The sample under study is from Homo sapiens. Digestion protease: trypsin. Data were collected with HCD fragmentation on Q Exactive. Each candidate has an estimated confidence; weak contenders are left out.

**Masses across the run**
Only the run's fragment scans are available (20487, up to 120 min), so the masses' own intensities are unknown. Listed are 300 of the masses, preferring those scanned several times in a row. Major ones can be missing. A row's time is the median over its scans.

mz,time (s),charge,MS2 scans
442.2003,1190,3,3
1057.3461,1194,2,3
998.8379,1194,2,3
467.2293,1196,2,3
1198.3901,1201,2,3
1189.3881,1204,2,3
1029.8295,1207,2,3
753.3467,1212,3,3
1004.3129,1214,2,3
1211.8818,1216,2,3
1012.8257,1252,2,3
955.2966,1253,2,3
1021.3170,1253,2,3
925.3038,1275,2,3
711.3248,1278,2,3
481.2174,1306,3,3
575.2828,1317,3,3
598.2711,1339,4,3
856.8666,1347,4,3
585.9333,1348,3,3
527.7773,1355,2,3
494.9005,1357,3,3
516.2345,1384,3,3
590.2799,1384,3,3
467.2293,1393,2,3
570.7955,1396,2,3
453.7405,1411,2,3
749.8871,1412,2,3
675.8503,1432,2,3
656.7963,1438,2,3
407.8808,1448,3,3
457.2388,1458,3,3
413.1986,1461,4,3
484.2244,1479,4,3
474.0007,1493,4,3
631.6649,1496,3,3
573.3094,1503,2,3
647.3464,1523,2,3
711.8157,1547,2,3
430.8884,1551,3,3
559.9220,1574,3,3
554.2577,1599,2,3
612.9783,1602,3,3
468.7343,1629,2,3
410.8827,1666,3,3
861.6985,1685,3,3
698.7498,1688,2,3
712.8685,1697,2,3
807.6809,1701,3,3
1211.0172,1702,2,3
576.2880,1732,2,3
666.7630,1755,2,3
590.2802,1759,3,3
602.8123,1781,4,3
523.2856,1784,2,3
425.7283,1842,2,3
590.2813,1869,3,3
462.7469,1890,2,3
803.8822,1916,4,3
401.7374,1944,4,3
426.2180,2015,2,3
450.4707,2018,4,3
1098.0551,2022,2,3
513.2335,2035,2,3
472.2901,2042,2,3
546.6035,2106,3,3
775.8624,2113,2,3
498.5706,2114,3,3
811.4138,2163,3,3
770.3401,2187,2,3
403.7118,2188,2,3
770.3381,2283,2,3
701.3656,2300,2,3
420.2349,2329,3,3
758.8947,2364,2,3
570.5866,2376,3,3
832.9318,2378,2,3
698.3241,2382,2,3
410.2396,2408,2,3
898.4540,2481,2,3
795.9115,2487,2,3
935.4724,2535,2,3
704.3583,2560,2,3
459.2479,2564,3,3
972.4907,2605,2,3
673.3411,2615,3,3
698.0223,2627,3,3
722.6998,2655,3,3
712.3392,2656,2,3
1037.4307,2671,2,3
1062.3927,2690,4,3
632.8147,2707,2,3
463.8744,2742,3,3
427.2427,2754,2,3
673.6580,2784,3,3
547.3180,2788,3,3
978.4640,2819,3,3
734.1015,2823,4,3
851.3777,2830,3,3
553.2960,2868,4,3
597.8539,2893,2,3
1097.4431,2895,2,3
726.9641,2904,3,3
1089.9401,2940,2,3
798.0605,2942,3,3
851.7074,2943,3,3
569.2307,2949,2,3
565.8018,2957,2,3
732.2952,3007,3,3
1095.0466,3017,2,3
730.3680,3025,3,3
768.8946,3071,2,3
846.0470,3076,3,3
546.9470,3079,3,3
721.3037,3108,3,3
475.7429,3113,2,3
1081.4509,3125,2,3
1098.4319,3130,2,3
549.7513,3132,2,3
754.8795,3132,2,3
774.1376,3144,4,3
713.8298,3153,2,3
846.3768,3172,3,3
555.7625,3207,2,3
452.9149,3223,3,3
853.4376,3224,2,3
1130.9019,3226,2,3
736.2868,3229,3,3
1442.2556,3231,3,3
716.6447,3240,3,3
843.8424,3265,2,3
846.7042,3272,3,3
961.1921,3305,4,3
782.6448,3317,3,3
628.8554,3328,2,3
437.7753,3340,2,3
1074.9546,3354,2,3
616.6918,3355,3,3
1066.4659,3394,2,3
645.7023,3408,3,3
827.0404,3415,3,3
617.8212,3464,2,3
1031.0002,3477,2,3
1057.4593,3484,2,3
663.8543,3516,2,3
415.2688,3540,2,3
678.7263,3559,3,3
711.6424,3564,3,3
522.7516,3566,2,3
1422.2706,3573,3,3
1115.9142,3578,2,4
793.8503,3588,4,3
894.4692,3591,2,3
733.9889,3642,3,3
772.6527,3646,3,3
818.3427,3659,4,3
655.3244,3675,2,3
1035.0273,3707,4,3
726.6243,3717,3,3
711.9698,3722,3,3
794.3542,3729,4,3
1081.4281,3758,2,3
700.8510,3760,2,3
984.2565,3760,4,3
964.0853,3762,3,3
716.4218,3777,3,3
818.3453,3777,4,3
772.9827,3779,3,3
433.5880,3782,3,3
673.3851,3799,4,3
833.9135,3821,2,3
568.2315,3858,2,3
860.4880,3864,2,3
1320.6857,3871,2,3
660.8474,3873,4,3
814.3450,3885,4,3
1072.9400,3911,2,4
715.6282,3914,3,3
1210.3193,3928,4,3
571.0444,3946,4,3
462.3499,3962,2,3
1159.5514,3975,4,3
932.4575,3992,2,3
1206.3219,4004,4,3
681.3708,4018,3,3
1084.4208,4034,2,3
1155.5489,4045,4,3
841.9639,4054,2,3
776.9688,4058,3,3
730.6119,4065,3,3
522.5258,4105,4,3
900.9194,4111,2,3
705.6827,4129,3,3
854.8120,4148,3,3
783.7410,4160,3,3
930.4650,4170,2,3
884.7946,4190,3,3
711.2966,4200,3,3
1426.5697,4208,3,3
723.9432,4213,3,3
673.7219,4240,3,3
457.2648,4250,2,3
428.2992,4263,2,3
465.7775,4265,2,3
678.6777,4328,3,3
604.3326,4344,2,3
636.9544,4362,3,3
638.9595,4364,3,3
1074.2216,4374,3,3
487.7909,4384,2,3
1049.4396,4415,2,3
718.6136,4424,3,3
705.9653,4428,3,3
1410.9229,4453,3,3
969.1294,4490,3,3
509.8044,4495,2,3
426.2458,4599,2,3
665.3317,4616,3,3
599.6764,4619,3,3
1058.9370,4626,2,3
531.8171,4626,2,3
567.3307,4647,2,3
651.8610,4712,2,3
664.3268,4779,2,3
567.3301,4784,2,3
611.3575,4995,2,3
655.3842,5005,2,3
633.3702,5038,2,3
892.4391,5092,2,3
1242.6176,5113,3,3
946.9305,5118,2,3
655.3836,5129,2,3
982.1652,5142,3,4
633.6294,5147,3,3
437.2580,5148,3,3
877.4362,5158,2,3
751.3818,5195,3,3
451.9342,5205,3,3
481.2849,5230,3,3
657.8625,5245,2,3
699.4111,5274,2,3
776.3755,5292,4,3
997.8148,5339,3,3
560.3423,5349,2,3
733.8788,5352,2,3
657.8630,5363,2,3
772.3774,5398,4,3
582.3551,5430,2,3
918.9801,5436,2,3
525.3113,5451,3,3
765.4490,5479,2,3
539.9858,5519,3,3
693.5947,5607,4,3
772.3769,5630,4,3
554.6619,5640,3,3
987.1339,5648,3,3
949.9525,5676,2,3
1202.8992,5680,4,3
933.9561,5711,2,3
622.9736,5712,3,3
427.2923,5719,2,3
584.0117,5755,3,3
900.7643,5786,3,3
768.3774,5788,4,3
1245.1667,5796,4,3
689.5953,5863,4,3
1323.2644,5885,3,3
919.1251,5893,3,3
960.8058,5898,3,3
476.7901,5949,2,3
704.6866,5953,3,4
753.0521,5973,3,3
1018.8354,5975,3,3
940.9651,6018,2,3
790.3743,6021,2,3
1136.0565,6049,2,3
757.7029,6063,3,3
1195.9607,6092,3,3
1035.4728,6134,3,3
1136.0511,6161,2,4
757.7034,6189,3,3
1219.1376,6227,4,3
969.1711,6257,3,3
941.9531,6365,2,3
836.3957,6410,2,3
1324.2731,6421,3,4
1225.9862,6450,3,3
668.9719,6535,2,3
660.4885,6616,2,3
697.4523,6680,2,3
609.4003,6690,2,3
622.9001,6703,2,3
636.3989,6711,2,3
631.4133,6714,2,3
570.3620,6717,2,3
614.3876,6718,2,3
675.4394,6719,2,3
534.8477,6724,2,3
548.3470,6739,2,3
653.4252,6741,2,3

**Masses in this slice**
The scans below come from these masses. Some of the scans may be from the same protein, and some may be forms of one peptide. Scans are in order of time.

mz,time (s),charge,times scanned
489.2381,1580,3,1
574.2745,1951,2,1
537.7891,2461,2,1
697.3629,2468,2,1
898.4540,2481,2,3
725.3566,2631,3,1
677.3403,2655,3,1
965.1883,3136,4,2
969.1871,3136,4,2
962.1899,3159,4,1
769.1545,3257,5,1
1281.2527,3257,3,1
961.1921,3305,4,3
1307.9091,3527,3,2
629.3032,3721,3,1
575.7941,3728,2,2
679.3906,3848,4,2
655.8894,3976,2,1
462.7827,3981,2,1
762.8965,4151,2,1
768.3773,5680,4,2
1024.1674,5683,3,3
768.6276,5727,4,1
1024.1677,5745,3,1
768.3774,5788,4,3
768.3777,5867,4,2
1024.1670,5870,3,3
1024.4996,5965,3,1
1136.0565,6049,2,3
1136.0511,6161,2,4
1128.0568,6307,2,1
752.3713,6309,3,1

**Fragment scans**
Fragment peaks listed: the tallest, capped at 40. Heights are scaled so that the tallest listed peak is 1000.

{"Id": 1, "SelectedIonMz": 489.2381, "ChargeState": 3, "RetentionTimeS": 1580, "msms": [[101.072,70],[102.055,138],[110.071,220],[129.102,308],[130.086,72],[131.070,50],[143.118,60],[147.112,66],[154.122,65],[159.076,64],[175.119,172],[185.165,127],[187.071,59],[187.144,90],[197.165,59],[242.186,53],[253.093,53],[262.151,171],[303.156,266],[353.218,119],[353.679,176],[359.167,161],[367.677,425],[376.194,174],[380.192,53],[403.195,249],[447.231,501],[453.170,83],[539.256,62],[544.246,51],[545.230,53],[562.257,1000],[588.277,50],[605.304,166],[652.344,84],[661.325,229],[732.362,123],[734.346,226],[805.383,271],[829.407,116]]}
Fragment assignments: 175.119 is y1; 605.304 is y5; 303.156 is y5^2; 734.346 is y6; 367.677 is y6^2; 562.257 is y9^2; 376.194 is y3-NH3; 588.277 is y5-NH3; 359.167 is y6-NH3^2; 102.055 is imm(E)
Sequences that fit:
- VSRLM[Oxidation]EEDPAFR | 0.70

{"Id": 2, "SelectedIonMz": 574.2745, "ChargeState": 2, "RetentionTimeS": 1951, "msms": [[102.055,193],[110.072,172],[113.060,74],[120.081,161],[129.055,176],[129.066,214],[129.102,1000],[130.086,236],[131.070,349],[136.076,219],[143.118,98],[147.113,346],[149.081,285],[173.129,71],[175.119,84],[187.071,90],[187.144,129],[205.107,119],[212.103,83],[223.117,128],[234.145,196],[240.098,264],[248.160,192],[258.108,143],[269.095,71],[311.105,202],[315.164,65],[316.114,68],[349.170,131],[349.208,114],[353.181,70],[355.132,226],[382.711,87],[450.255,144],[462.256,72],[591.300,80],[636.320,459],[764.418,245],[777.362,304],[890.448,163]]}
Fragment assignments: 147.113 is y1; 234.145 is y2; 349.170 is y3; 462.256 is y4; 591.300 is y5; 777.362 is y7; 890.448 is y8; 258.108 is b2; 129.102 is y1-H2O; 130.086 is y1-NH3; 240.098 is b2-H2O; 353.181 is b3-H2O; 102.055 is a1; 316.114 is internal-GEE
Sequences that fit:
- EQLGEEIDSK | 0.90

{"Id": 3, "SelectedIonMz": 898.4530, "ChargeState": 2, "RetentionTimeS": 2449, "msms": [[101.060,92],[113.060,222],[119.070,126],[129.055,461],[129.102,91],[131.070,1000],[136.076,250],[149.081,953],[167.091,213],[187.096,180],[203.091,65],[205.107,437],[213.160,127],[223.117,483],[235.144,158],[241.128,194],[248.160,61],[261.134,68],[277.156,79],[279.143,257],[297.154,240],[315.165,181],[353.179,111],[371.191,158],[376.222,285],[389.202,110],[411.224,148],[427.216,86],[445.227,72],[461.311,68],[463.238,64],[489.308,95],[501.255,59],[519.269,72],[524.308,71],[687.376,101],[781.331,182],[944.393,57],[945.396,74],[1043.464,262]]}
Fragment assignments: no assignments
Sequences that fit: unknown

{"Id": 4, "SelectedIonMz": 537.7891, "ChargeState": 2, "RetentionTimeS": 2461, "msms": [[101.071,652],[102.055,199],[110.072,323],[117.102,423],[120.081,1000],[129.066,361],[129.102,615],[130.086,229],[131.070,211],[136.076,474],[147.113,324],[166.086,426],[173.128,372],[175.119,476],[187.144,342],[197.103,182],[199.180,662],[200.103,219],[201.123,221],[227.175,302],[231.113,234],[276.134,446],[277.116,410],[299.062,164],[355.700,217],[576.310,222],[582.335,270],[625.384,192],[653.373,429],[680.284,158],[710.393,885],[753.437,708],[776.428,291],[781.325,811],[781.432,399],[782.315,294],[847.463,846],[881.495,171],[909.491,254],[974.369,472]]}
Fragment assignments: 166.086 is y1; 582.335 is b6; 653.373 is b7; 710.393 is b8; 355.700 is b8^2; 781.432 is b9; 909.491 is b10; 276.134 is y2-H2O; 277.116 is y2-NH3; 197.103 is b2-NH3; 753.437 is a9; 881.495 is a10; 200.103 is internal-AGA; 101.071 is imm(Q); 120.081 is imm(F)
Sequences that fit:
- GRPASLAGAQF | 0.99

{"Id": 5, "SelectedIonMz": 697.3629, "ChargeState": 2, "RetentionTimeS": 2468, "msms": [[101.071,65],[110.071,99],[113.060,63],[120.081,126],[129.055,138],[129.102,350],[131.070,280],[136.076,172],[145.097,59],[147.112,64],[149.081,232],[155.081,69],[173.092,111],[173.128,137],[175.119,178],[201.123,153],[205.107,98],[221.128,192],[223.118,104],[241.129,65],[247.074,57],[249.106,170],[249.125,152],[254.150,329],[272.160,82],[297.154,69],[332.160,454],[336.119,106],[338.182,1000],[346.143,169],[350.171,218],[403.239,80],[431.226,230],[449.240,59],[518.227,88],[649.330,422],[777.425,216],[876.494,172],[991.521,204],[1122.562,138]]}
Fragment assignments: 175.119 is y1; 338.182 is y2; 649.330 is y5; 777.425 is y6; 876.494 is y7; 991.521 is y8; 1122.562 is y9; 173.092 is b2; 272.160 is b3; 518.227 is b5; 155.081 is b2-H2O; 254.150 is b3-H2O; 145.097 is a2; 173.128 is internal-TV-CO; 201.123 is internal-TV; 247.074 is internal-MD; 346.143 is internal-VMD; 136.076 is imm(Y)
Sequences that fit:
- ATVMDVKPVDYR | 0.99

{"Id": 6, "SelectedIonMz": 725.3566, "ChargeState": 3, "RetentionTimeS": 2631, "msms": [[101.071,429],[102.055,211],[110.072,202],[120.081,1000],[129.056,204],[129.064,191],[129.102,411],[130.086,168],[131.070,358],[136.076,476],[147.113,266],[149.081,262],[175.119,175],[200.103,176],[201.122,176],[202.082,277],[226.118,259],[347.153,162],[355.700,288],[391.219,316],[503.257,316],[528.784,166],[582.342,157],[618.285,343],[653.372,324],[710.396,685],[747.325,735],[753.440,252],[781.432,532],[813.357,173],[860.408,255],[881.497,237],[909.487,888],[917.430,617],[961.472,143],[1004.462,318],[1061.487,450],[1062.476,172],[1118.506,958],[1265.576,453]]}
Relative to scan 4, this peptide measures about 1099.48 Da heavier. Shared peaks include that scan's b6, b7, b8, b8^2, b9 and b10. Shifted by that mass: that scan's y1 to 1265.576 (y13 here).
Fragment assignments: 347.153 is y4; 503.257 is y5; 618.285 is y6; 747.325 is y7; 860.408 is y8; 917.430 is y9; 1004.462 is y10; 1061.487 is y11; 1118.506 is y12; 1265.576 is y13; 582.342 is b6; 653.372 is b7; 710.396 is b8; 355.700 is b8^2; 781.432 is b9; 391.219 is b9^2; 909.487 is b10; 528.784 is b11^2; 753.440 is a9; 881.497 is a10; 129.064 is internal-AG; 200.103 is internal-AQ; 201.122 is internal-SL; 202.082 is internal-GGS; 101.071 is imm(Q); 102.055 is imm(E); 120.081 is imm(F)
Sequences that fit:
- GRPASLAGAQFGGSGLEDRPSSG | 0.99

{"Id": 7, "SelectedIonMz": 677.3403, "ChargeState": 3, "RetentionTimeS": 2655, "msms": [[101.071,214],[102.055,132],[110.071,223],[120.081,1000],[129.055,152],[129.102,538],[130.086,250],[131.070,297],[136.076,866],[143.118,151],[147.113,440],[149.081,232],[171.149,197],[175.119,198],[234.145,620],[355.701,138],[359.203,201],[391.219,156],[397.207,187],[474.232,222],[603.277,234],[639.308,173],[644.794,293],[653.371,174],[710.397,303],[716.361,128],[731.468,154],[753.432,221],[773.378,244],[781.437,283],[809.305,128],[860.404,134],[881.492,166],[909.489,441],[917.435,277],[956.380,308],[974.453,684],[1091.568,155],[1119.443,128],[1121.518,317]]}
Compared with scan 6, the neutral mass is about 144.05 Da lighter. Recurring here: that scan's b7, b8, b8^2, b9, b9^2 and b10. Shifted by that mass: that scan's y5 to 359.203 (y3 here), y6 to 474.232 (y4 here), y7 to 603.277 (y5 here), y8 to 716.361 (y6 here), y9 to 773.378 (y7 here).
Fragment assignments: 359.203 is y3; 474.232 is y4; 603.277 is y5; 716.361 is y6; 773.378 is y7; 860.404 is y8; 917.435 is y9; 974.453 is y10; 1121.518 is y11; 653.371 is b7; 710.397 is b8; 355.701 is b8^2; 781.437 is b9; 391.219 is b9^2; 909.489 is b10; 753.432 is a9; 881.492 is a10; 101.071 is imm(Q); 102.055 is imm(E); 120.081 is imm(F)
Sequences that fit:
- GRPASLAGAQFGGSGLEDRPS | 0.99

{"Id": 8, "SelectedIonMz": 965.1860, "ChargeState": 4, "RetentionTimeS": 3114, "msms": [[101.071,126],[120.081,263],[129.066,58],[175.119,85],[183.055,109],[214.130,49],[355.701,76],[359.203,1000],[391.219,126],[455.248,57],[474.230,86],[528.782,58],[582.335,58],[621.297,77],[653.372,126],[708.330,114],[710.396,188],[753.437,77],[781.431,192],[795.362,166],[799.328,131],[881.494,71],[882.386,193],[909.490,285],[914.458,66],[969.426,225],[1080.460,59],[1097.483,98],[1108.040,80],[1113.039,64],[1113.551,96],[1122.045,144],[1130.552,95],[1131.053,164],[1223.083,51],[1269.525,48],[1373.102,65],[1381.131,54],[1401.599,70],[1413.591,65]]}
Relative to scan 6, the neutral mass is about 1683.67 Da heavier. Shared peaks include that scan's b6, b7, b8, b8^2, b9, b9^2, b10 and b11^2.
Fragment assignments: 175.119 is y1; 359.203 is y3; 474.230 is y4; 621.297 is y5; 708.330 is y6; 795.362 is y7; 882.386 is y8; 969.426 is y9; 1097.483 is y10; 1269.525 is y12; 1413.591 is y14; 1401.599 is y28^2; 214.130 is b2; 582.335 is b6; 653.372 is b7; 710.396 is b8; 355.701 is b8^2; 781.431 is b9; 391.219 is b9^2; 909.490 is b10; 455.248 is b10^2; 528.782 is b11^2; 914.458 is b19^2; 1122.045 is b24^2; 1223.083 is b25^2; 1381.131 is b29^2; 1080.460 is y10-NH3; 799.328 is y15-H2O^2; 1113.039 is b24-H2O^2; 753.437 is a9; 881.494 is a10; 129.066 is internal-AG; 101.071 is imm(Q); 120.081 is imm(F)
Sequences that fit:
- GRPASLAGAQFGGSGLEDRPSSGSW[Oxidation]GSGDQSSSSFDPSR | 0.85

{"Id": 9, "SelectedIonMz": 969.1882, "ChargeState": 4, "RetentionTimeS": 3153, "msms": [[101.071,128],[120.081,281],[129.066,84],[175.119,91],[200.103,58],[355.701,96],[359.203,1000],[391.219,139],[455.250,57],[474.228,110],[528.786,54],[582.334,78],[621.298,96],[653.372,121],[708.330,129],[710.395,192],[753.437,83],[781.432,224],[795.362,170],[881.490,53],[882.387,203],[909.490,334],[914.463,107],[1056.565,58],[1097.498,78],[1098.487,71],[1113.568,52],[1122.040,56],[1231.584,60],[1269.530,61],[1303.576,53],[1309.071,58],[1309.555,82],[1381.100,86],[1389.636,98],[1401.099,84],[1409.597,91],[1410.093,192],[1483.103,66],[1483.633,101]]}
Relative to scan 8, the neutral mass is about 16.01 Da heavier. The peaks in common include that scan's y3, y4, y5, y6, y7, y8, y10 and y12. Moved by the same mass, divided by the ion's charge: scan 8's y28^2 to 1409.597.
Fragment assignments: 175.119 is y1; 359.203 is y3; 474.228 is y4; 621.298 is y5; 708.330 is y6; 795.362 is y7; 882.387 is y8; 1097.498 is y10; 1269.530 is y12; 1309.071 is y25^2; 1381.100 is y27^2; 1409.597 is y28^2; 1483.103 is y29^2; 582.334 is b6; 653.372 is b7; 710.395 is b8; 355.701 is b8^2; 781.432 is b9; 391.219 is b9^2; 909.490 is b10; 455.250 is b10^2; 1056.565 is b11; 528.786 is b11^2; 1113.568 is b12; 914.463 is b19^2; 1122.040 is b24^2; 1401.099 is y28-NH3^2; 753.437 is a9; 881.490 is a10; 129.066 is internal-AG; 200.103 is internal-AQ; 101.071 is imm(Q); 120.081 is imm(F); 1410.093 is y28^2+i
Sequences that fit:
- GRPASLAGAQFGGSGLEDRPSSGSW[Dioxidation]GSGDQSSSSFDPSR | 0.80

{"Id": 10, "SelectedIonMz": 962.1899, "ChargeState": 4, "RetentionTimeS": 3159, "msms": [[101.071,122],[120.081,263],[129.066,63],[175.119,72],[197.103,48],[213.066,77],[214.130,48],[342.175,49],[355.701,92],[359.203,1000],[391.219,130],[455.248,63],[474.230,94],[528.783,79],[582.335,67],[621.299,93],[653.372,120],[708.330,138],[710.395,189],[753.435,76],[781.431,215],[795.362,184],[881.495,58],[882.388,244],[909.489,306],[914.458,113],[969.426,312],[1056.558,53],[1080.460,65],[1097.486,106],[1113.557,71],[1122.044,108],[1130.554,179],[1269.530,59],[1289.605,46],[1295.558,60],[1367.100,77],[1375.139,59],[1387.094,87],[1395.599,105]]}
Relative to scan 8, the neutral mass is about 11.98 Da lighter. The peaks in common include scan 8's y4, y5, y6, y7, y8, y9, y10 and y12. Shifted by that mass, divided by the ion's charge: that scan's b29^2 to 1375.139, y28^2 to 1395.599.
Fragment assignments: 175.119 is y1; 359.203 is y3; 474.230 is y4; 621.299 is y5; 708.330 is y6; 795.362 is y7; 882.388 is y8; 969.426 is y9; 1097.486 is y10; 1269.530 is y12; 1395.599 is y28^2; 214.130 is b2; 582.335 is b6; 653.372 is b7; 710.395 is b8; 355.701 is b8^2; 781.431 is b9; 391.219 is b9^2; 909.489 is b10; 455.248 is b10^2; 1056.558 is b11; 528.783 is b11^2; 914.458 is b19^2; 1122.044 is b24^2; 1375.139 is b29^2; 342.175 is y3-NH3; 1080.460 is y10-NH3; 197.103 is b2-NH3; 753.435 is a9; 881.495 is a10; 129.066 is internal-AG; 101.071 is imm(Q); 120.081 is imm(F)
Sequences that fit:
- GRPASLAGAQFGGSGLEDRPSSGSW[Trp->Kynurenin]GSGDQSSSSFDPSR | 0.85

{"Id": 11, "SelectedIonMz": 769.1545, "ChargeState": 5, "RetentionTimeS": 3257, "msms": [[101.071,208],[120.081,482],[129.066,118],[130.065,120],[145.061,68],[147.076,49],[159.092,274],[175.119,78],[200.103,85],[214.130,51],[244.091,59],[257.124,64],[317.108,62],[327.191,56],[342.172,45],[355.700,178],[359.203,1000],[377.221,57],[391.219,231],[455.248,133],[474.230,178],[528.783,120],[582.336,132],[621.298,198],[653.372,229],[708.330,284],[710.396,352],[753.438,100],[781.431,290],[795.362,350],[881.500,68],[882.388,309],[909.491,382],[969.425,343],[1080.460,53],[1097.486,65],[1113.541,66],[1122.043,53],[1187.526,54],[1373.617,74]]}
Relative to scan 10, the neutral mass is about 3.99 Da lighter. Shared peaks include scan 10's y3, y4, y5, y6, y7, y8, y9 and y10.
Fragment assignments: 175.119 is y1; 359.203 is y3; 474.230 is y4; 621.298 is y5; 708.330 is y6; 795.362 is y7; 882.388 is y8; 969.425 is y9; 1097.486 is y10; 214.130 is b2; 582.336 is b6; 653.372 is b7; 327.191 is b7^2; 710.396 is b8; 355.700 is b8^2; 781.431 is b9; 391.219 is b9^2; 909.491 is b10; 455.248 is b10^2; 528.783 is b11^2; 1122.043 is b24^2; 1080.460 is y10-NH3; 753.438 is a9; 881.500 is a10; 129.066 is internal-AG; 145.061 is internal-GS; 200.103 is internal-AQ; 244.091 is internal-DQ; 257.124 is internal-GAQ; 317.108 is internal-GSGD; 101.071 is imm(Q); 120.081 is imm(F); 159.092 is imm(W)
Sequences that fit:
- GRPASLAGAQFGGSGLEDRPSSGSWGSGDQSSSSFDPSR | 0.90

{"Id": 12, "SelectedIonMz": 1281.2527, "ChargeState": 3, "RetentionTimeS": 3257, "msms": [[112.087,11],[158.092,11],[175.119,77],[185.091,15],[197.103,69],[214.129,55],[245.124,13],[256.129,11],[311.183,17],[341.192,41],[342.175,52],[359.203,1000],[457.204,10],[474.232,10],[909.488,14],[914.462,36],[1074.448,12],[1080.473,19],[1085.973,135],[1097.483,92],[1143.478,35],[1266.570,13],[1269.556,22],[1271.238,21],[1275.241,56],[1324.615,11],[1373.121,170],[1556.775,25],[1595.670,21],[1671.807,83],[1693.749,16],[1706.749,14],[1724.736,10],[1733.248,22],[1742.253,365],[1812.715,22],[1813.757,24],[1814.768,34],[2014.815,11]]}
The same neutral mass as scan 11, in a different charge state and at about the same time. The peaks in common include that scan's b2, b10, y1, y3, y4 and y10.
Fragment assignments: 175.119 is y1; 359.203 is y3; 474.232 is y4; 1097.483 is y10; 2014.815 is y20; 1085.973 is y21^2; 1143.478 is y22^2; 214.129 is b2; 311.183 is b3; 909.488 is b10; 1556.775 is b17; 1671.807 is b18; 914.462 is b19^2; 1373.121 is b29^2; 1742.253 is b36^2; 158.092 is y1-NH3; 245.124 is y2-NH3; 341.192 is y3-H2O; 342.175 is y3-NH3; 457.204 is y4-NH3; 1080.473 is y10-NH3; 1812.715 is y18-H2O; 197.103 is b2-NH3; 1733.248 is b36-H2O^2; 1275.241 is prec-H2O^3; 185.091 is internal-PS; 256.129 is internal-PAS; 112.087 is imm(R-NH3)
Sequences that fit:
- GRPASLAGAQFGGSGLEDRPSSGSWGSGDQSSSSFDPSR | 0.90

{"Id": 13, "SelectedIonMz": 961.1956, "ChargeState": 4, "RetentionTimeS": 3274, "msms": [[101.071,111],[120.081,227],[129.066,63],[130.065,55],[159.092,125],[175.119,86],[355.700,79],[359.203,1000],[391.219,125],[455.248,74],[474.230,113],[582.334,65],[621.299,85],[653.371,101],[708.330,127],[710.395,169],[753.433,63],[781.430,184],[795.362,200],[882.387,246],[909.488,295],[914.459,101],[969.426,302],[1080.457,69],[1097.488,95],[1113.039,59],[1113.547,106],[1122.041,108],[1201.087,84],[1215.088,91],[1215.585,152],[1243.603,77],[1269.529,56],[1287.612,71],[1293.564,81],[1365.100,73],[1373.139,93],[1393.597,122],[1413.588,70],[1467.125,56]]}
Same neutral mass as scan 12, in a different charge state and at about the same time. Shared peaks include scan 12's b10, b19^2, b29^2, y1, y3, y4 and y10.
Fragment assignments: 175.119 is y1; 359.203 is y3; 474.230 is y4; 621.299 is y5; 708.330 is y6; 795.362 is y7; 882.387 is y8; 969.426 is y9; 1097.488 is y10; 1269.529 is y12; 1413.588 is y14; 1393.597 is y28^2; 1467.125 is y29^2; 582.334 is b6; 653.371 is b7; 710.395 is b8; 355.700 is b8^2; 781.430 is b9; 391.219 is b9^2; 909.488 is b10; 455.248 is b10^2; 914.459 is b19^2; 1122.041 is b24^2; 1215.088 is b25^2; 1243.603 is b26^2; 1373.139 is b29^2; 1080.457 is y10-NH3; 1113.039 is b24-H2O^2; 753.433 is a9; 129.066 is internal-AG; 101.071 is imm(Q); 120.081 is imm(F); 159.092 is imm(W); 1113.547 is b24-H2O^2+i; 1215.585 is b25^2+i
Sequences that fit:
- GRPASLAGAQFGGSGLEDRPSSGSWGSGDQSSSSFDPSR | 0.99

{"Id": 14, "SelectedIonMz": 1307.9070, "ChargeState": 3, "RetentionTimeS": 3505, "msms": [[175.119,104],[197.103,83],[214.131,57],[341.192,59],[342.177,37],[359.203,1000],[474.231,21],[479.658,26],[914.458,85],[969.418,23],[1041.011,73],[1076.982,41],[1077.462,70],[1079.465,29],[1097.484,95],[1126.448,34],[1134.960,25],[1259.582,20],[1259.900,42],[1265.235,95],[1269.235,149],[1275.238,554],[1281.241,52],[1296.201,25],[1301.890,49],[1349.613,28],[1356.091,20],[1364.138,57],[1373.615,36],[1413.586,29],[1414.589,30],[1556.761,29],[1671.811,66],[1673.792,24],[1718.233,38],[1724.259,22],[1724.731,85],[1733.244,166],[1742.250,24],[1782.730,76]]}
Against scan 13, this peptide measures about 79.95 Da heavier. The peaks in common include scan 13's b19^2, y1, y3, y4, y9, y10 and y14.
Fragment assignments: 175.119 is y1; 359.203 is y3; 474.231 is y4; 969.418 is y9; 1097.484 is y10; 1413.586 is y14; 214.131 is b2; 1671.811 is b18; 914.458 is b19^2; 1724.731 is b35^2; 341.192 is y3-H2O; 342.177 is y3-NH3; 1079.465 is y10-H2O; 1356.091 is y27-H3PO4^2; 1718.233 is y34-H2O^2; 197.103 is b2-NH3; 1041.011 is b22-H3PO4^2; 1364.138 is b29-H3PO4^2; 1275.238 is prec-H3PO4^3; 1414.589 is y14+i
Sequences that fit:
- GRPASLAGAQFGGSGLEDRPSS[Phospho]GSWGSGDQSSSSFDPSR | 0.50
- GRPASLAGAQFGGSGLEDRPS[Phospho]SGSWGSGDQSSSSFDPSR | 0.25
- GRPASLAGAQFGGSGLEDRPSSGS[Phospho]WGSGDQSSSSFDPSR | 0.10
Positional isomers that this scan does not fully resolve.

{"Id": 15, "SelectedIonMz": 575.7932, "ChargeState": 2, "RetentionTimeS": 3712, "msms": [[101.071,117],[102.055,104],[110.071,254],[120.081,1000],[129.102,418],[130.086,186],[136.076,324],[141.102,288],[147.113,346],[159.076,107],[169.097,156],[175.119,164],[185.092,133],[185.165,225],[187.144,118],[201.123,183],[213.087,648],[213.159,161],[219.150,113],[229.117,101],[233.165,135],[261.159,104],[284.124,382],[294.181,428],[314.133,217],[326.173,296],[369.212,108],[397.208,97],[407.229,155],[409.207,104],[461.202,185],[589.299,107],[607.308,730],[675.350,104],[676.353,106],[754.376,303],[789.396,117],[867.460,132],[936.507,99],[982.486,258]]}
Fragment assignments: 147.113 is y1; 294.181 is y2; 409.207 is y3; 607.308 is y5; 754.376 is y6; 867.460 is y7; 982.486 is y8; 169.097 is b2; 284.124 is b3; 397.208 is b4; 129.102 is y1-H2O; 130.086 is y1-NH3; 589.299 is y5-H2O; 141.102 is a2; 369.212 is a4; 185.092 is internal-PD-CO; 201.123 is internal-DL-CO; 213.087 is internal-PD; 229.117 is internal-DL; 233.165 is internal-LF-CO; 261.159 is internal-LF; 314.133 is internal-PTD; 326.173 is internal-PDL; 461.202 is internal-FPTD; 120.081 is imm(F)
Sequences that fit:
- APDLFPTDFK | 0.99

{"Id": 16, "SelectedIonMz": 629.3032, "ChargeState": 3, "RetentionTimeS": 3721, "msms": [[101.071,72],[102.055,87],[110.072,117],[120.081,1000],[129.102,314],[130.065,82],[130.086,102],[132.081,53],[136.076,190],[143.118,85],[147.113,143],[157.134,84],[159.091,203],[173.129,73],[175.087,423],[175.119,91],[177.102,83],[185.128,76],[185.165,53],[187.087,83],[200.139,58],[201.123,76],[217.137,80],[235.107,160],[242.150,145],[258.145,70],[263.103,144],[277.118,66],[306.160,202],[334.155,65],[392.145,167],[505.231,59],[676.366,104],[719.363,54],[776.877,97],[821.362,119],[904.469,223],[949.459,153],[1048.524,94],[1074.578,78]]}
Fragment assignments: 147.113 is y1; 821.362 is y7; 949.459 is y8; 1048.524 is y9; 719.363 is y12^2; 776.877 is y13^2; 334.155 is b2; 129.102 is y1-H2O; 130.086 is y1-NH3; 258.145 is y2-NH3; 306.160 is a2; 235.107 is internal-DF-CO; 263.103 is internal-DF; 277.118 is internal-FE; 392.145 is internal-DFE; 505.231 is internal-DFEL; 101.071 is imm(Q); 102.055 is imm(E); 120.081 is imm(F); 159.091 is imm(W)
Sequences that fit:
- FWDFELVKDENSTQK | 0.90
Likely co-fragmented peptide: LAGLDITDATLR (2+, m/z 629.85): 175.119 is y1; 185.128 is b2; 242.150 is b3; 676.366 is y6; 904.469 is y8; 1074.578 is y10

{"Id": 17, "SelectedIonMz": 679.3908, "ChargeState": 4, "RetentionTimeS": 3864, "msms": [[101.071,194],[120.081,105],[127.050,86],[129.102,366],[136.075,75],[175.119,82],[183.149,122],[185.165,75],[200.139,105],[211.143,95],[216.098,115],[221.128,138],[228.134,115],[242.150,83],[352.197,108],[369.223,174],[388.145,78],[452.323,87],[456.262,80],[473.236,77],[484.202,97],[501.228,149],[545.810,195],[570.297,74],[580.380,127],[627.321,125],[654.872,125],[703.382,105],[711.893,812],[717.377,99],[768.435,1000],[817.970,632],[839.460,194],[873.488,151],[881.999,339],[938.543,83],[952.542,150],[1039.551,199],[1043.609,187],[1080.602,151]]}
Fragment assignments: 175.119 is y1; 369.223 is y3; 570.297 is y5; 627.321 is y6; 1039.551 is y10; 654.872 is y12^2; 711.893 is y13^2; 768.435 is y14^2; 817.970 is y15^2; 881.999 is y16^2; 938.543 is y17^2; 1043.609 is y19^2; 388.145 is b4; 501.228 is b5; 839.460 is b8; 952.542 is b9; 1080.602 is b10; 352.197 is y3-NH3; 703.382 is y13-NH3^2; 873.488 is y16-NH3^2; 484.202 is b5-NH3; 473.236 is a5; 183.149 is internal-PI-CO; 200.139 is internal-NI-CO; 211.143 is internal-PI; 216.098 is internal-TN; 228.134 is internal-NI; 242.150 is internal-LQ; 452.323 is internal-IKPI; 101.071 is imm(Q)
Sequences that fit:
- GDTNIKPILQVINIRPITTGNSPPR | 0.99

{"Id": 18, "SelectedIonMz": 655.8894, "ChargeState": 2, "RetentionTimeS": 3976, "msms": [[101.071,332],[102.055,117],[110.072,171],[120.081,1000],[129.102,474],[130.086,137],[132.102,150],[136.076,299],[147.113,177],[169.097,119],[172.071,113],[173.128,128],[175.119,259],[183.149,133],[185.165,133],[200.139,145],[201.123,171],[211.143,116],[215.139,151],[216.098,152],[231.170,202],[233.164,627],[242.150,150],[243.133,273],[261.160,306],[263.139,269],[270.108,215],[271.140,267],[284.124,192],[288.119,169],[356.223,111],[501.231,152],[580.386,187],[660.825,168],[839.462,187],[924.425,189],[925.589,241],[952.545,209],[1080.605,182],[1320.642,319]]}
Compared with scan 17, this peptide measures about 1403.77 Da lighter. Recurring here: that scan's b5, b8, b9 and b10.
Fragment assignments: 132.102 is y1; 231.170 is y2; 501.231 is b5; 839.462 is b8; 952.545 is b9; 1080.605 is b10; 101.071 is imm(Q)
Sequences that fit:
- GDTNIKPILQVI | 0.85

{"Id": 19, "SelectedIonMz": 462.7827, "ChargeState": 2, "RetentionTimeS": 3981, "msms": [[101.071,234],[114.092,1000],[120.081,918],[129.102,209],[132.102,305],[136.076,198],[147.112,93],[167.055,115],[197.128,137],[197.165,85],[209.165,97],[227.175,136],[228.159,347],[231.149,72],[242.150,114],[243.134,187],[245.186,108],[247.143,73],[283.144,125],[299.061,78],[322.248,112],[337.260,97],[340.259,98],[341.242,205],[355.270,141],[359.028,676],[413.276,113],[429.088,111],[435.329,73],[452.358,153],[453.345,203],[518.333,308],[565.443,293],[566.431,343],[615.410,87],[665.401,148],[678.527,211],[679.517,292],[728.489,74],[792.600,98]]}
Fragment assignments: 132.102 is y1; 355.270 is b3; 518.333 is b4; 665.401 is b5; 114.092 is y1-H2O; 242.150 is y2-H2O; 243.134 is y2-NH3; 337.260 is b3-H2O; 101.071 is imm(Q); 120.081 is imm(F); 136.076 is imm(Y)
Sequences that fit:
- KLIYFQL | 0.95

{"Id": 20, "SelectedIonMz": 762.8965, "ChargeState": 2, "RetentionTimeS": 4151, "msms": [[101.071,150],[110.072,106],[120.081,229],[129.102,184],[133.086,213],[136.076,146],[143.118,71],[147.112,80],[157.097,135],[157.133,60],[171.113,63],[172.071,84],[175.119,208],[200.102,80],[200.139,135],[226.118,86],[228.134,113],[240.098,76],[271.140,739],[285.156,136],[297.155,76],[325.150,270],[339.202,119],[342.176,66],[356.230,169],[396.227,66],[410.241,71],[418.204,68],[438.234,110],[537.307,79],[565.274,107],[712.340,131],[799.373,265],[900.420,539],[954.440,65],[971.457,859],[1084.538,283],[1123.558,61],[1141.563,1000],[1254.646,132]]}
Fragment assignments: 175.119 is y1; 418.204 is y3; 565.274 is y4; 712.340 is y5; 799.373 is y6; 900.420 is y7; 971.457 is y8; 1084.538 is y9; 1141.563 is y10; 1254.646 is y11; 157.097 is b2; 271.140 is b3; 1123.558 is y10-H2O; 537.307 is b6-NH3; 129.102 is a2; 143.118 is internal-LG-CO; 171.113 is internal-LG; 172.071 is internal-GN; 200.139 is internal-NL-CO; 228.134 is internal-NL; 285.156 is internal-GNL; 342.176 is internal-GNLG; 120.081 is imm(F)
Sequences that fit:
- VGNLGLATSFFNER | 0.99

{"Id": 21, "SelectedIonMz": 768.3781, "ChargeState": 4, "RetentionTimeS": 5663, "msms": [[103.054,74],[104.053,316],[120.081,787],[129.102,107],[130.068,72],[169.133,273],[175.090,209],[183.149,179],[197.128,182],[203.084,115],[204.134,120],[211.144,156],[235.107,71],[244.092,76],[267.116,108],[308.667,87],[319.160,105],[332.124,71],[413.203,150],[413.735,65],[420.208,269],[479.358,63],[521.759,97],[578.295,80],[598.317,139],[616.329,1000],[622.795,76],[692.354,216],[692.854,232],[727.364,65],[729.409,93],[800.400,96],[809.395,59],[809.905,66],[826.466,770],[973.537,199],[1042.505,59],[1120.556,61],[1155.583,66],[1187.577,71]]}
Fragment assignments: 204.134 is y2; 319.160 is y3; 420.208 is y4; 616.329 is y6; 308.667 is y6^2; 729.409 is y7; 826.466 is y8; 413.735 is y8^2; 973.537 is y9; 1120.556 is y10; 203.084 is b2; 800.400 is b8; 1042.505 is b10; 521.759 is b10^2; 622.795 is b12^2; 129.102 is y1-H2O; 598.317 is y6-H2O; 727.364 is b14-NH3^2; 175.090 is a2; 169.133 is internal-PV-CO; 183.149 is internal-PL-CO; 197.128 is internal-PV; 211.144 is internal-PL; 235.107 is internal-FS; 413.203 is internal-PVTN[Deamidated]; 104.053 is imm(M); 120.081 is imm(F)
Sequences that fit:
- MAPVGTDKELSDLLDFSMM[Oxidation]FPLPVTN[Deamidated]GK | 0.65
- MAPVGTDKELSDLLDFSM[Oxidation]MFPLPVTN[Deamidated]GK | 0.25
Positional isomers that this scan does not fully resolve.

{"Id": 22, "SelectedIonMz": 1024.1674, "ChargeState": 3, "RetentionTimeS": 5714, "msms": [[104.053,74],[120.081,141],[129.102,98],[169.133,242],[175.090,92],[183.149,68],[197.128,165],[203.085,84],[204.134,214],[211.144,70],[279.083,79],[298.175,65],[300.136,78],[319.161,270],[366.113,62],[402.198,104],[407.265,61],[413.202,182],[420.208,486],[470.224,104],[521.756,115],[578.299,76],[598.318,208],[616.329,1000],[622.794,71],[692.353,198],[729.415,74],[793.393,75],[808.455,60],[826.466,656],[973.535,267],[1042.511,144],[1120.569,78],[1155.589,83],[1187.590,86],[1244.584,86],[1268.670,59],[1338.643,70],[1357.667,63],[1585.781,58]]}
Fragment assignments: 204.134 is y2; 319.161 is y3; 420.208 is y4; 616.329 is y6; 729.415 is y7; 826.466 is y8; 973.535 is y9; 1120.569 is y10; 1338.643 is y12; 203.085 is b2; 300.136 is b3; 1244.584 is b12; 622.794 is b12^2; 1357.667 is b13; 1585.781 is b15; 793.393 is b15^2; 129.102 is y1-H2O; 402.198 is y4-H2O; 598.318 is y6-H2O; 808.455 is y8-H2O; 175.090 is a2; 169.133 is internal-PV-CO; 183.149 is internal-PL-CO; 197.128 is internal-PV; 211.144 is internal-PL; 279.083 is internal-MM[Oxidation]; 298.175 is internal-PVT; 366.113 is internal-SMM[Oxidation]; 407.265 is internal-PLPV; 413.202 is internal-PVTN[Deamidated]; 470.224 is internal-PVGTD; 104.053 is imm(M); 120.081 is imm(F)
Sequences that fit:
- MAPVGTDKELSDLLDFSMM[Oxidation]FPLPVTN[Deamidated]GK | 0.90
- MAPVGTDKELSDLLDFSM[Oxidation]MFPLPVTN[Deamidated]GK | 0.05
Positional isomers that this scan does not fully resolve.

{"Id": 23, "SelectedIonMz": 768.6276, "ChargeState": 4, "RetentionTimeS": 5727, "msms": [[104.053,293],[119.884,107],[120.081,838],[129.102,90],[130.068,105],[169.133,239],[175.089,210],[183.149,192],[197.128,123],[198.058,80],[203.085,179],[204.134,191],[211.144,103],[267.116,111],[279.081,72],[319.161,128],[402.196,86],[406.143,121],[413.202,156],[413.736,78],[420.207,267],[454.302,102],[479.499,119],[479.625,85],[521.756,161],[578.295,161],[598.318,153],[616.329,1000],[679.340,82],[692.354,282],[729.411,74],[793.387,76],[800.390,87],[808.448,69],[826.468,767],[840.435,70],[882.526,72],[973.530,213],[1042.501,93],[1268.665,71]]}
Fragment assignments: 204.134 is y2; 319.161 is y3; 420.207 is y4; 616.329 is y6; 729.411 is y7; 826.468 is y8; 413.736 is y8^2; 973.530 is y9; 203.085 is b2; 800.390 is b8; 521.756 is b10^2; 679.340 is b13^2; 793.387 is b15^2; 129.102 is y1-H2O; 402.196 is y4-H2O; 598.318 is y6-H2O; 808.448 is y8-H2O; 175.089 is a2; 169.133 is internal-PV-CO; 183.149 is internal-PL-CO; 197.128 is internal-PV; 211.144 is internal-PL; 279.081 is internal-M[Oxidation]M; 413.202 is internal-PVTN[Deamidated]; 104.053 is imm(M); 120.081 is imm(F)
Sequences that fit:
- MAPVGTDKELSDLLDFSM[Oxidation]MFPLPVTN[Deamidated]GK picked at isotope +1 | 0.65

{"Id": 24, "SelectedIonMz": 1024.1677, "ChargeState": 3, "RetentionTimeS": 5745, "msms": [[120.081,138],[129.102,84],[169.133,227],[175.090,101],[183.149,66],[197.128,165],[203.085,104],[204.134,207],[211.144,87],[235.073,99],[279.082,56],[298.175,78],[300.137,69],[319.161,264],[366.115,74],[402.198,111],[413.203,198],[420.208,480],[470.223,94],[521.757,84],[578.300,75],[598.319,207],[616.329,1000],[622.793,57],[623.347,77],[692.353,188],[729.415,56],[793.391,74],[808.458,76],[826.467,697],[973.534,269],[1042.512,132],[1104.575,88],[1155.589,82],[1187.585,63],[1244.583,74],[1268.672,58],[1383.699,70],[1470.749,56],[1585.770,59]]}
The same precursor as scan 22. A modification may sit on another residue here, which would move the fragments between the two sites. Shared peaks include that scan's b15^2, y2, y3, y4, y6, y7, y8 and y9.
Fragment assignments: 204.134 is y2; 319.161 is y3; 420.208 is y4; 616.329 is y6; 729.415 is y7; 826.467 is y8; 973.534 is y9; 1104.575 is y10; 203.085 is b2; 300.137 is b3; 1042.512 is b10; 1244.583 is b12; 622.793 is b12^2; 1470.749 is b14; 1585.770 is b15; 793.391 is b15^2; 129.102 is y1-H2O; 402.198 is y4-H2O; 598.319 is y6-H2O; 808.458 is y8-H2O; 175.090 is a2; 169.133 is internal-PV-CO; 183.149 is internal-PL-CO; 197.128 is internal-PV; 211.144 is internal-PL; 235.073 is internal-SM[Oxidation]; 279.082 is internal-M[Oxidation]M; 298.175 is internal-PVT; 366.115 is internal-SM[Oxidation]M; 413.203 is internal-PVTN[Deamidated]; 470.223 is internal-PVGTD; 120.081 is imm(F)
Sequences that fit:
- MAPVGTDKELSDLLDFSM[Oxidation]MFPLPVTN[Deamidated]GK | 0.95

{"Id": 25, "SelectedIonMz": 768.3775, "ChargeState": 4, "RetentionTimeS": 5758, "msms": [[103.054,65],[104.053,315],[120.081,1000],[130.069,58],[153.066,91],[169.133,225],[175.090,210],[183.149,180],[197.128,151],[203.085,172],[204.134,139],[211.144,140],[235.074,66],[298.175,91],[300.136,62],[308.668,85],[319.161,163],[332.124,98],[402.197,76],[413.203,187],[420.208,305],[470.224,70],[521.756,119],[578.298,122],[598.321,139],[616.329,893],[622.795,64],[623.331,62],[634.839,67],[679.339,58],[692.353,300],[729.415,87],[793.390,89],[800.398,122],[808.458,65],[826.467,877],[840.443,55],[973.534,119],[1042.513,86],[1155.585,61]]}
Same neutral mass as scan 24, at another charge and at about the same time. The peaks in common include scan 24's b15^2, y2, y3, y4, y6, y7, y8 and y9.
Fragment assignments: 204.134 is y2; 319.161 is y3; 420.208 is y4; 616.329 is y6; 308.668 is y6^2; 729.415 is y7; 826.467 is y8; 973.534 is y9; 203.085 is b2; 300.136 is b3; 800.398 is b8; 1042.513 is b10; 622.795 is b12^2; 679.339 is b13^2; 793.390 is b15^2; 402.197 is y4-H2O; 598.321 is y6-H2O; 808.458 is y8-H2O; 175.090 is a2; 169.133 is internal-PV-CO; 183.149 is internal-PL-CO; 197.128 is internal-PV; 211.144 is internal-PL; 235.074 is internal-SM[Oxidation]; 298.175 is internal-PVT; 413.203 is internal-PVTN[Deamidated]; 470.224 is internal-PVGTD; 104.053 is imm(M); 120.081 is imm(F)
Sequences that fit:
- MAPVGTDKELSDLLDFSM[Oxidation]MFPLPVTN[Deamidated]GK | 0.50
- MAPVGTDKELSDLLDFSMM[Oxidation]FPLPVTN[Deamidated]GK | 0.50
Positional isomers that this scan does not fully resolve.

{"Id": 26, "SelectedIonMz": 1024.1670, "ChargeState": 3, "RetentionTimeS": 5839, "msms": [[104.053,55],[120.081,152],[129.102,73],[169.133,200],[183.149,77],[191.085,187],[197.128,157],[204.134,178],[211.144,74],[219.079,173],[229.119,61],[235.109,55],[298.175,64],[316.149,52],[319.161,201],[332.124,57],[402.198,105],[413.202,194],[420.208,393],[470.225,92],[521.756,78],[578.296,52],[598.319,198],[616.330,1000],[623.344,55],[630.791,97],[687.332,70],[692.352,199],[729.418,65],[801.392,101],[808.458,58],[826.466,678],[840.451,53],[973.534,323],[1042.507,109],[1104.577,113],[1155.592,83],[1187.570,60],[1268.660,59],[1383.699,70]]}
The same precursor as scan 22, but 2 min later. A modification may sit on another residue here, which would move the fragments between the two sites. Recurring here: that scan's y2, y3, y4, y6, y7, y8 and y9.
Fragment assignments: 204.134 is y2; 319.161 is y3; 420.208 is y4; 616.330 is y6; 729.418 is y7; 826.466 is y8; 973.534 is y9; 1104.577 is y10; 219.079 is b2; 630.791 is b12^2; 687.332 is b13^2; 801.392 is b15^2; 129.102 is y1-H2O; 402.198 is y4-H2O; 598.319 is y6-H2O; 808.458 is y8-H2O; 191.085 is a2; 169.133 is internal-PV-CO; 183.149 is internal-PL-CO; 197.128 is internal-PV; 211.144 is internal-PL; 229.119 is internal-DL; 235.109 is internal-FS; 298.175 is internal-PVT; 316.149 is internal-LSD; 413.202 is internal-PVTN[Deamidated]; 470.225 is internal-PVGTD; 623.344 is internal-PLPVTN[Deamidated]; 104.053 is imm(M); 120.081 is imm(F)
Sequences that fit:
- M[Oxidation]APVGTDKELSDLLDFSMMFPLPVTN[Deamidated]GK | 0.90

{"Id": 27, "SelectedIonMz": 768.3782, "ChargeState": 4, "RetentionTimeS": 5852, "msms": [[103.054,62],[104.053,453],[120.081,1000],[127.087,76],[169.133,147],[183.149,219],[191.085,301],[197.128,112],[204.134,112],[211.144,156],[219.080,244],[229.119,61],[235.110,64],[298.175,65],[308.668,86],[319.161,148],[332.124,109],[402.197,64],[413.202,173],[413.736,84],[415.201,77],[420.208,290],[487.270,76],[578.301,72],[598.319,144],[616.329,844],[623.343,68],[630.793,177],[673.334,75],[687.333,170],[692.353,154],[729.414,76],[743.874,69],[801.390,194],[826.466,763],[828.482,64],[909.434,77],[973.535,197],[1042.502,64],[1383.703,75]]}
Same neutral mass as scan 24, in a different charge state, but 2 min later. A modification may sit on another residue here, which would move the fragments between the two sites. Recurring here: that scan's y2, y3, y4, y6, y7, y8 and y9.
Fragment assignments: 204.134 is y2; 319.161 is y3; 420.208 is y4; 616.329 is y6; 308.668 is y6^2; 729.414 is y7; 826.466 is y8; 413.736 is y8^2; 973.535 is y9; 487.270 is y9^2; 219.080 is b2; 415.201 is b4; 630.793 is b12^2; 687.333 is b13^2; 743.874 is b14^2; 801.390 is b15^2; 402.197 is y4-H2O; 598.319 is y6-H2O; 909.434 is b17-H2O^2; 191.085 is a2; 169.133 is internal-PV-CO; 183.149 is internal-PL-CO; 197.128 is internal-PV; 211.144 is internal-PL; 229.119 is internal-DL; 235.110 is internal-FS; 298.175 is internal-PVT; 413.202 is internal-PVTN[Deamidated]; 623.343 is internal-PLPVTN[Deamidated]; 104.053 is imm(M); 120.081 is imm(F)
Sequences that fit:
- M[Oxidation]APVGTDKELSDLLDFSMMFPLPVTN[Deamidated]GK | 0.90

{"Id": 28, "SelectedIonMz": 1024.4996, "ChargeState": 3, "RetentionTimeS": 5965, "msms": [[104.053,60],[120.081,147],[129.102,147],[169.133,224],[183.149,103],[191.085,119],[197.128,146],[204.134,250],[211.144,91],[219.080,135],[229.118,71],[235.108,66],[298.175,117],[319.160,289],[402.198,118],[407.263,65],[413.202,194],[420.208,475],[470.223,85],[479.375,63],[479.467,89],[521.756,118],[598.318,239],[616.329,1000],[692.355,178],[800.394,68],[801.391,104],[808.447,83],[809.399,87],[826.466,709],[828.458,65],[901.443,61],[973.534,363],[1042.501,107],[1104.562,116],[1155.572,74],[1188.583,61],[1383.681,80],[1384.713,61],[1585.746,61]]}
Fragment assignments: 204.134 is y2; 319.160 is y3; 420.208 is y4; 616.329 is y6; 826.466 is y8; 973.534 is y9; 800.394 is b8; 129.102 is y1-H2O; 402.198 is y4-H2O; 598.318 is y6-H2O; 808.447 is y8-H2O; 901.443 is b17-H2O^2; 169.133 is internal-PV-CO; 183.149 is internal-PL-CO; 197.128 is internal-PV; 211.144 is internal-PL; 229.118 is internal-DL; 235.108 is internal-FS; 298.175 is internal-PVT; 407.263 is internal-PLPV; 413.202 is internal-PVTN[Deamidated]; 470.223 is internal-PVGTD; 104.053 is imm(M); 120.081 is imm(F); 801.391 is b8+i
Sequences that fit:
- MAPVGTDKELSDLLDFSM[Oxidation]MFPLPVTN[Deamidated]GK picked at isotope +1 | 0.50

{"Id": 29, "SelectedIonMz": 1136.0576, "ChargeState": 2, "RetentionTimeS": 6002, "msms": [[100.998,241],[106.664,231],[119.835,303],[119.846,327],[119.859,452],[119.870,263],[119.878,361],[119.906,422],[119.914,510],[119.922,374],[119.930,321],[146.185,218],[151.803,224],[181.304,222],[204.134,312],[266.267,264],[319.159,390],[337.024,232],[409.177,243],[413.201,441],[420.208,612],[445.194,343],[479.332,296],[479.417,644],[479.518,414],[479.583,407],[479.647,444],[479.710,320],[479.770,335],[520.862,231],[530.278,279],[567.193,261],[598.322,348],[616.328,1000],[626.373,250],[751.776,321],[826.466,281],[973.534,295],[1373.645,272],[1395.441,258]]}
Fragment assignments: 204.134 is y2; 319.159 is y3; 420.208 is y4; 616.328 is y6; 826.466 is y8; 973.534 is y9; 445.194 is b4; 598.322 is y6-H2O; 413.201 is internal-PVTN[Deamidated]
Sequences that fit:
- ELSDLLDFSM[Oxidation]MFPLPVTN[Deamidated]GK | 0.35
- ELSDLLDFSMM[Oxidation]FPLPVTN[Deamidated]GK | 0.20
Positional isomers that this scan does not fully resolve.

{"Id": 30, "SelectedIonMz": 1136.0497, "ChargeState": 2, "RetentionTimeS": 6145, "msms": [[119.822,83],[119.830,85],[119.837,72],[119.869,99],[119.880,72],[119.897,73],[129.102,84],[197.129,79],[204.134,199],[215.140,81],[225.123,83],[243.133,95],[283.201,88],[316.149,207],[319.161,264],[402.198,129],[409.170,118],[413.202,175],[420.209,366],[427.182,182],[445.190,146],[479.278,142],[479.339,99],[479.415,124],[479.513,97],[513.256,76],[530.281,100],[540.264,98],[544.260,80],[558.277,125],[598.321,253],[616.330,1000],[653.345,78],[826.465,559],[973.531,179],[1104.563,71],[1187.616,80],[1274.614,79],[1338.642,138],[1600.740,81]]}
Relative to scan 26, this peptide measures about 799.39 Da lighter. The peaks in common include scan 26's y2, y3, y4, y6, y8 and y9.
Fragment assignments: 204.134 is y2; 319.161 is y3; 420.209 is y4; 616.330 is y6; 826.465 is y8; 973.531 is y9; 1338.642 is y12; 1600.740 is y14; 243.133 is b2; 445.190 is b4; 558.277 is b5; 129.102 is y1-H2O; 402.198 is y4-H2O; 598.321 is y6-H2O; 1187.616 is y11-CH4SO; 225.123 is b2-H2O; 427.182 is b4-H2O; 540.264 is b5-H2O; 653.345 is b6-H2O; 215.140 is a2; 530.281 is a5; 197.129 is internal-PV; 316.149 is internal-LSD; 413.202 is internal-PVTN[Deamidated]
Sequences that fit:
- ELSDLLDFSM[Oxidation]MFPLPVTN[Deamidated]GK | 0.90
- ELSDLLDFSMM[Oxidation]FPLPVTN[Deamidated]GK | 0.10
Positional isomers that this scan does not fully resolve.

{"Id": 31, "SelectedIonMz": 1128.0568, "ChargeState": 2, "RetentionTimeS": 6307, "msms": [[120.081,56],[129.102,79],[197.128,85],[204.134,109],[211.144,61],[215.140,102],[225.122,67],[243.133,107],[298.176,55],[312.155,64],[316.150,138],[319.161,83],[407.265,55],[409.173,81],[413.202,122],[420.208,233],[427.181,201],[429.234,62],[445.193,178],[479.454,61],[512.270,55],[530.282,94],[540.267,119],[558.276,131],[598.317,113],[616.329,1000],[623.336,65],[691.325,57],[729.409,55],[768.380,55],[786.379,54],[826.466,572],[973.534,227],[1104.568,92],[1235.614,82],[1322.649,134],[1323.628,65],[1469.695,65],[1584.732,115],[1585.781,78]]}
Relative to scan 30, this peptide measures about 15.99 Da lighter. The peaks in common include that scan's b4, b5, y2, y3, y4, y6, y8 and y9. Moved by the same mass: scan 30's y12 to 1322.649, y14 to 1584.732.
Fragment assignments: 204.134 is y2; 319.161 is y3; 420.208 is y4; 616.329 is y6; 729.409 is y7; 826.466 is y8; 973.534 is y9; 1104.568 is y10; 1235.614 is y11; 1322.649 is y12; 1584.732 is y14; 243.133 is b2; 445.193 is b4; 558.276 is b5; 786.379 is b7; 129.102 is y1-H2O; 598.317 is y6-H2O; 225.122 is b2-H2O; 312.155 is b3-H2O; 427.181 is b4-H2O; 540.267 is b5-H2O; 768.380 is b7-H2O; 215.140 is a2; 530.282 is a5; 197.128 is internal-PV; 211.144 is internal-PL; 298.176 is internal-PVT; 316.150 is internal-LSD; 407.265 is internal-PLPV; 413.202 is internal-PVTN[Deamidated]; 429.234 is internal-LSDL; 623.336 is internal-PLPVTN[Deamidated]; 120.081 is imm(F)
Sequences that fit:
- ELSDLLDFSMMFPLPVTN[Deamidated]GK | 0.99

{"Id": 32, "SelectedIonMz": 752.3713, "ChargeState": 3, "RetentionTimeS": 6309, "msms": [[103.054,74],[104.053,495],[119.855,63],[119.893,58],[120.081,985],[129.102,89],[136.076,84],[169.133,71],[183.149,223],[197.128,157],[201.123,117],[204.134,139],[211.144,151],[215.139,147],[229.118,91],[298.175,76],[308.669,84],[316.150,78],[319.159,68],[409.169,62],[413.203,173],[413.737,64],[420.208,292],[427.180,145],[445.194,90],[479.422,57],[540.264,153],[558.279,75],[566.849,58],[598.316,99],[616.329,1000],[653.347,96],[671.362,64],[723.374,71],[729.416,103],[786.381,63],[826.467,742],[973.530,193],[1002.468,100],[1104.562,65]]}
The same neutral mass as scan 31, in a different charge state and at about the same time. The peaks in common include scan 31's y2, y3, y4, y6, y7, y8, y9 and y10.
Fragment assignments: 204.134 is y2; 319.159 is y3; 420.208 is y4; 616.329 is y6; 308.669 is y6^2; 729.416 is y7; 826.467 is y8; 413.737 is y8^2; 973.530 is y9; 1104.562 is y10; 445.194 is b4; 558.279 is b5; 671.362 is b6; 786.381 is b7; 129.102 is y1-H2O; 598.316 is y6-H2O; 427.180 is b4-H2O; 540.264 is b5-H2O; 653.347 is b6-H2O; 1002.468 is b9-H2O; 215.139 is a2; 169.133 is internal-PV-CO; 183.149 is internal-PL-CO; 197.128 is internal-PV; 201.123 is internal-LS; 211.144 is internal-PL; 229.118 is internal-DL; 298.175 is internal-PVT; 316.150 is internal-LSD; 413.203 is internal-PVTN[Deamidated]; 104.053 is imm(M); 120.081 is imm(F)
Sequences that fit:
- ELSDLLDFSMMFPLPVTN[Deamidated]GK | 0.99

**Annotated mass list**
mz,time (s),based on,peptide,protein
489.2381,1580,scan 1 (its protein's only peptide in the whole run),VSRLM[Oxidation]EEDPAFR (uncertain),"KIF1C, if the peptide is right (rests on one peptide)"
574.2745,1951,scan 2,EQLGEEIDSK,DDX21
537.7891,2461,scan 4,GRPASLAGAQF,TCF3
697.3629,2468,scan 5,ATVMDVKPVDYR,RPA1
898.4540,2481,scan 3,not assigned,-
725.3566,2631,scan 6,GRPASLAGAQFGGSGLEDRPSSG,TCF3
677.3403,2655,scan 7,GRPASLAGAQFGGSGLEDRPS,TCF3
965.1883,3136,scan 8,GRPASLAGAQFGGSGLEDRPSSGSW[Oxidation]GSGDQSSSSFDPSR,TCF3
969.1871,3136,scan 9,GRPASLAGAQFGGSGLEDRPSSGSW[Dioxidation]GSGDQSSSSFDPSR (uncertain),"TCF3, if the peptide is right"
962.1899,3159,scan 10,GRPASLAGAQFGGSGLEDRPSSGSW[Trp->Kynurenin]GSGDQSSSSFDPSR,TCF3
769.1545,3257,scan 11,GRPASLAGAQFGGSGLEDRPSSGSWGSGDQSSSSFDPSR,TCF3
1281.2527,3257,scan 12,GRPASLAGAQFGGSGLEDRPSSGSWGSGDQSSSSFDPSR,TCF3
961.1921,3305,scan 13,GRPASLAGAQFGGSGLEDRPSSGSWGSGDQSSSSFDPSR,TCF3
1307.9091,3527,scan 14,GRPASLAGAQFGGSGLEDRPSS[Phospho]GSWGSGDQSSSSFDPSR (site uncertain),TCF3
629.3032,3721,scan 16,FWDFELVKDENSTQK,WDR3
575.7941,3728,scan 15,APDLFPTDFK,GTF2B
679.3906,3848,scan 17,GDTNIKPILQVINIRPITTGNSPPR,RPA1
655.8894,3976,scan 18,GDTNIKPILQVI,RPA1
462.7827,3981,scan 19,KLIYFQL,TRIM28
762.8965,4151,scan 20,VGNLGLATSFFNER,DDX3X
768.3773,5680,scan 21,MAPVGTDKELSDLLDFSMM[Oxidation]FPLPVTN[Deamidated]GK (site uncertain),TCF3
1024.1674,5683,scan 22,MAPVGTDKELSDLLDFSMM[Oxidation]FPLPVTN[Deamidated]GK (site uncertain),TCF3
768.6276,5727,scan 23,MAPVGTDKELSDLLDFSM[Oxidation]MFPLPVTN[Deamidated]GK picked at isotope +1 (uncertain),"TCF3, if the peptide is right"
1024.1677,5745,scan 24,MAPVGTDKELSDLLDFSM[Oxidation]MFPLPVTN[Deamidated]GK,TCF3
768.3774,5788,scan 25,MAPVGTDKELSDLLDFSM[Oxidation]MFPLPVTN[Deamidated]GK (site uncertain),TCF3
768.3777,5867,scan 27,M[Oxidation]APVGTDKELSDLLDFSMMFPLPVTN[Deamidated]GK,TCF3
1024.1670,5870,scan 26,M[Oxidation]APVGTDKELSDLLDFSMMFPLPVTN[Deamidated]GK,TCF3
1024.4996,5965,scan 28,MAPVGTDKELSDLLDFSM[Oxidation]MFPLPVTN[Deamidated]GK picked at isotope +1 (only a guess),"TCF3, if the peptide is right"
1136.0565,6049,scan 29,ELSDLLDFSM[Oxidation]MFPLPVTN[Deamidated]GK (only a guess),"TCF3, if the peptide is right"
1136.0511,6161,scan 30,ELSDLLDFSM[Oxidation]MFPLPVTN[Deamidated]GK (site uncertain),TCF3
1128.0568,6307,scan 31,ELSDLLDFSMMFPLPVTN[Deamidated]GK,TCF3
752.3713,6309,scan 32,ELSDLLDFSMMFPLPVTN[Deamidated]GK,TCF3

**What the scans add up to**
- Scans 4, 6, 7, 8, 10, 11, 12, 13, 14, 21, 22, 24, 25, 26, 27, 30, 31 and 32: 6 peptides of Transcription factor E2-alpha (TCF3, P15923). These scans cover residues 7-73 of its 654 residues. Scans 9, 23, 28 and 29 may belong here too.
- Scans 5, 17 and 18: 3 peptides of Replication protein A 70 kDa DNA-binding subunit (RPA1, P27694). These scans cover residues 17-41 and 589-600 of its 616 residues.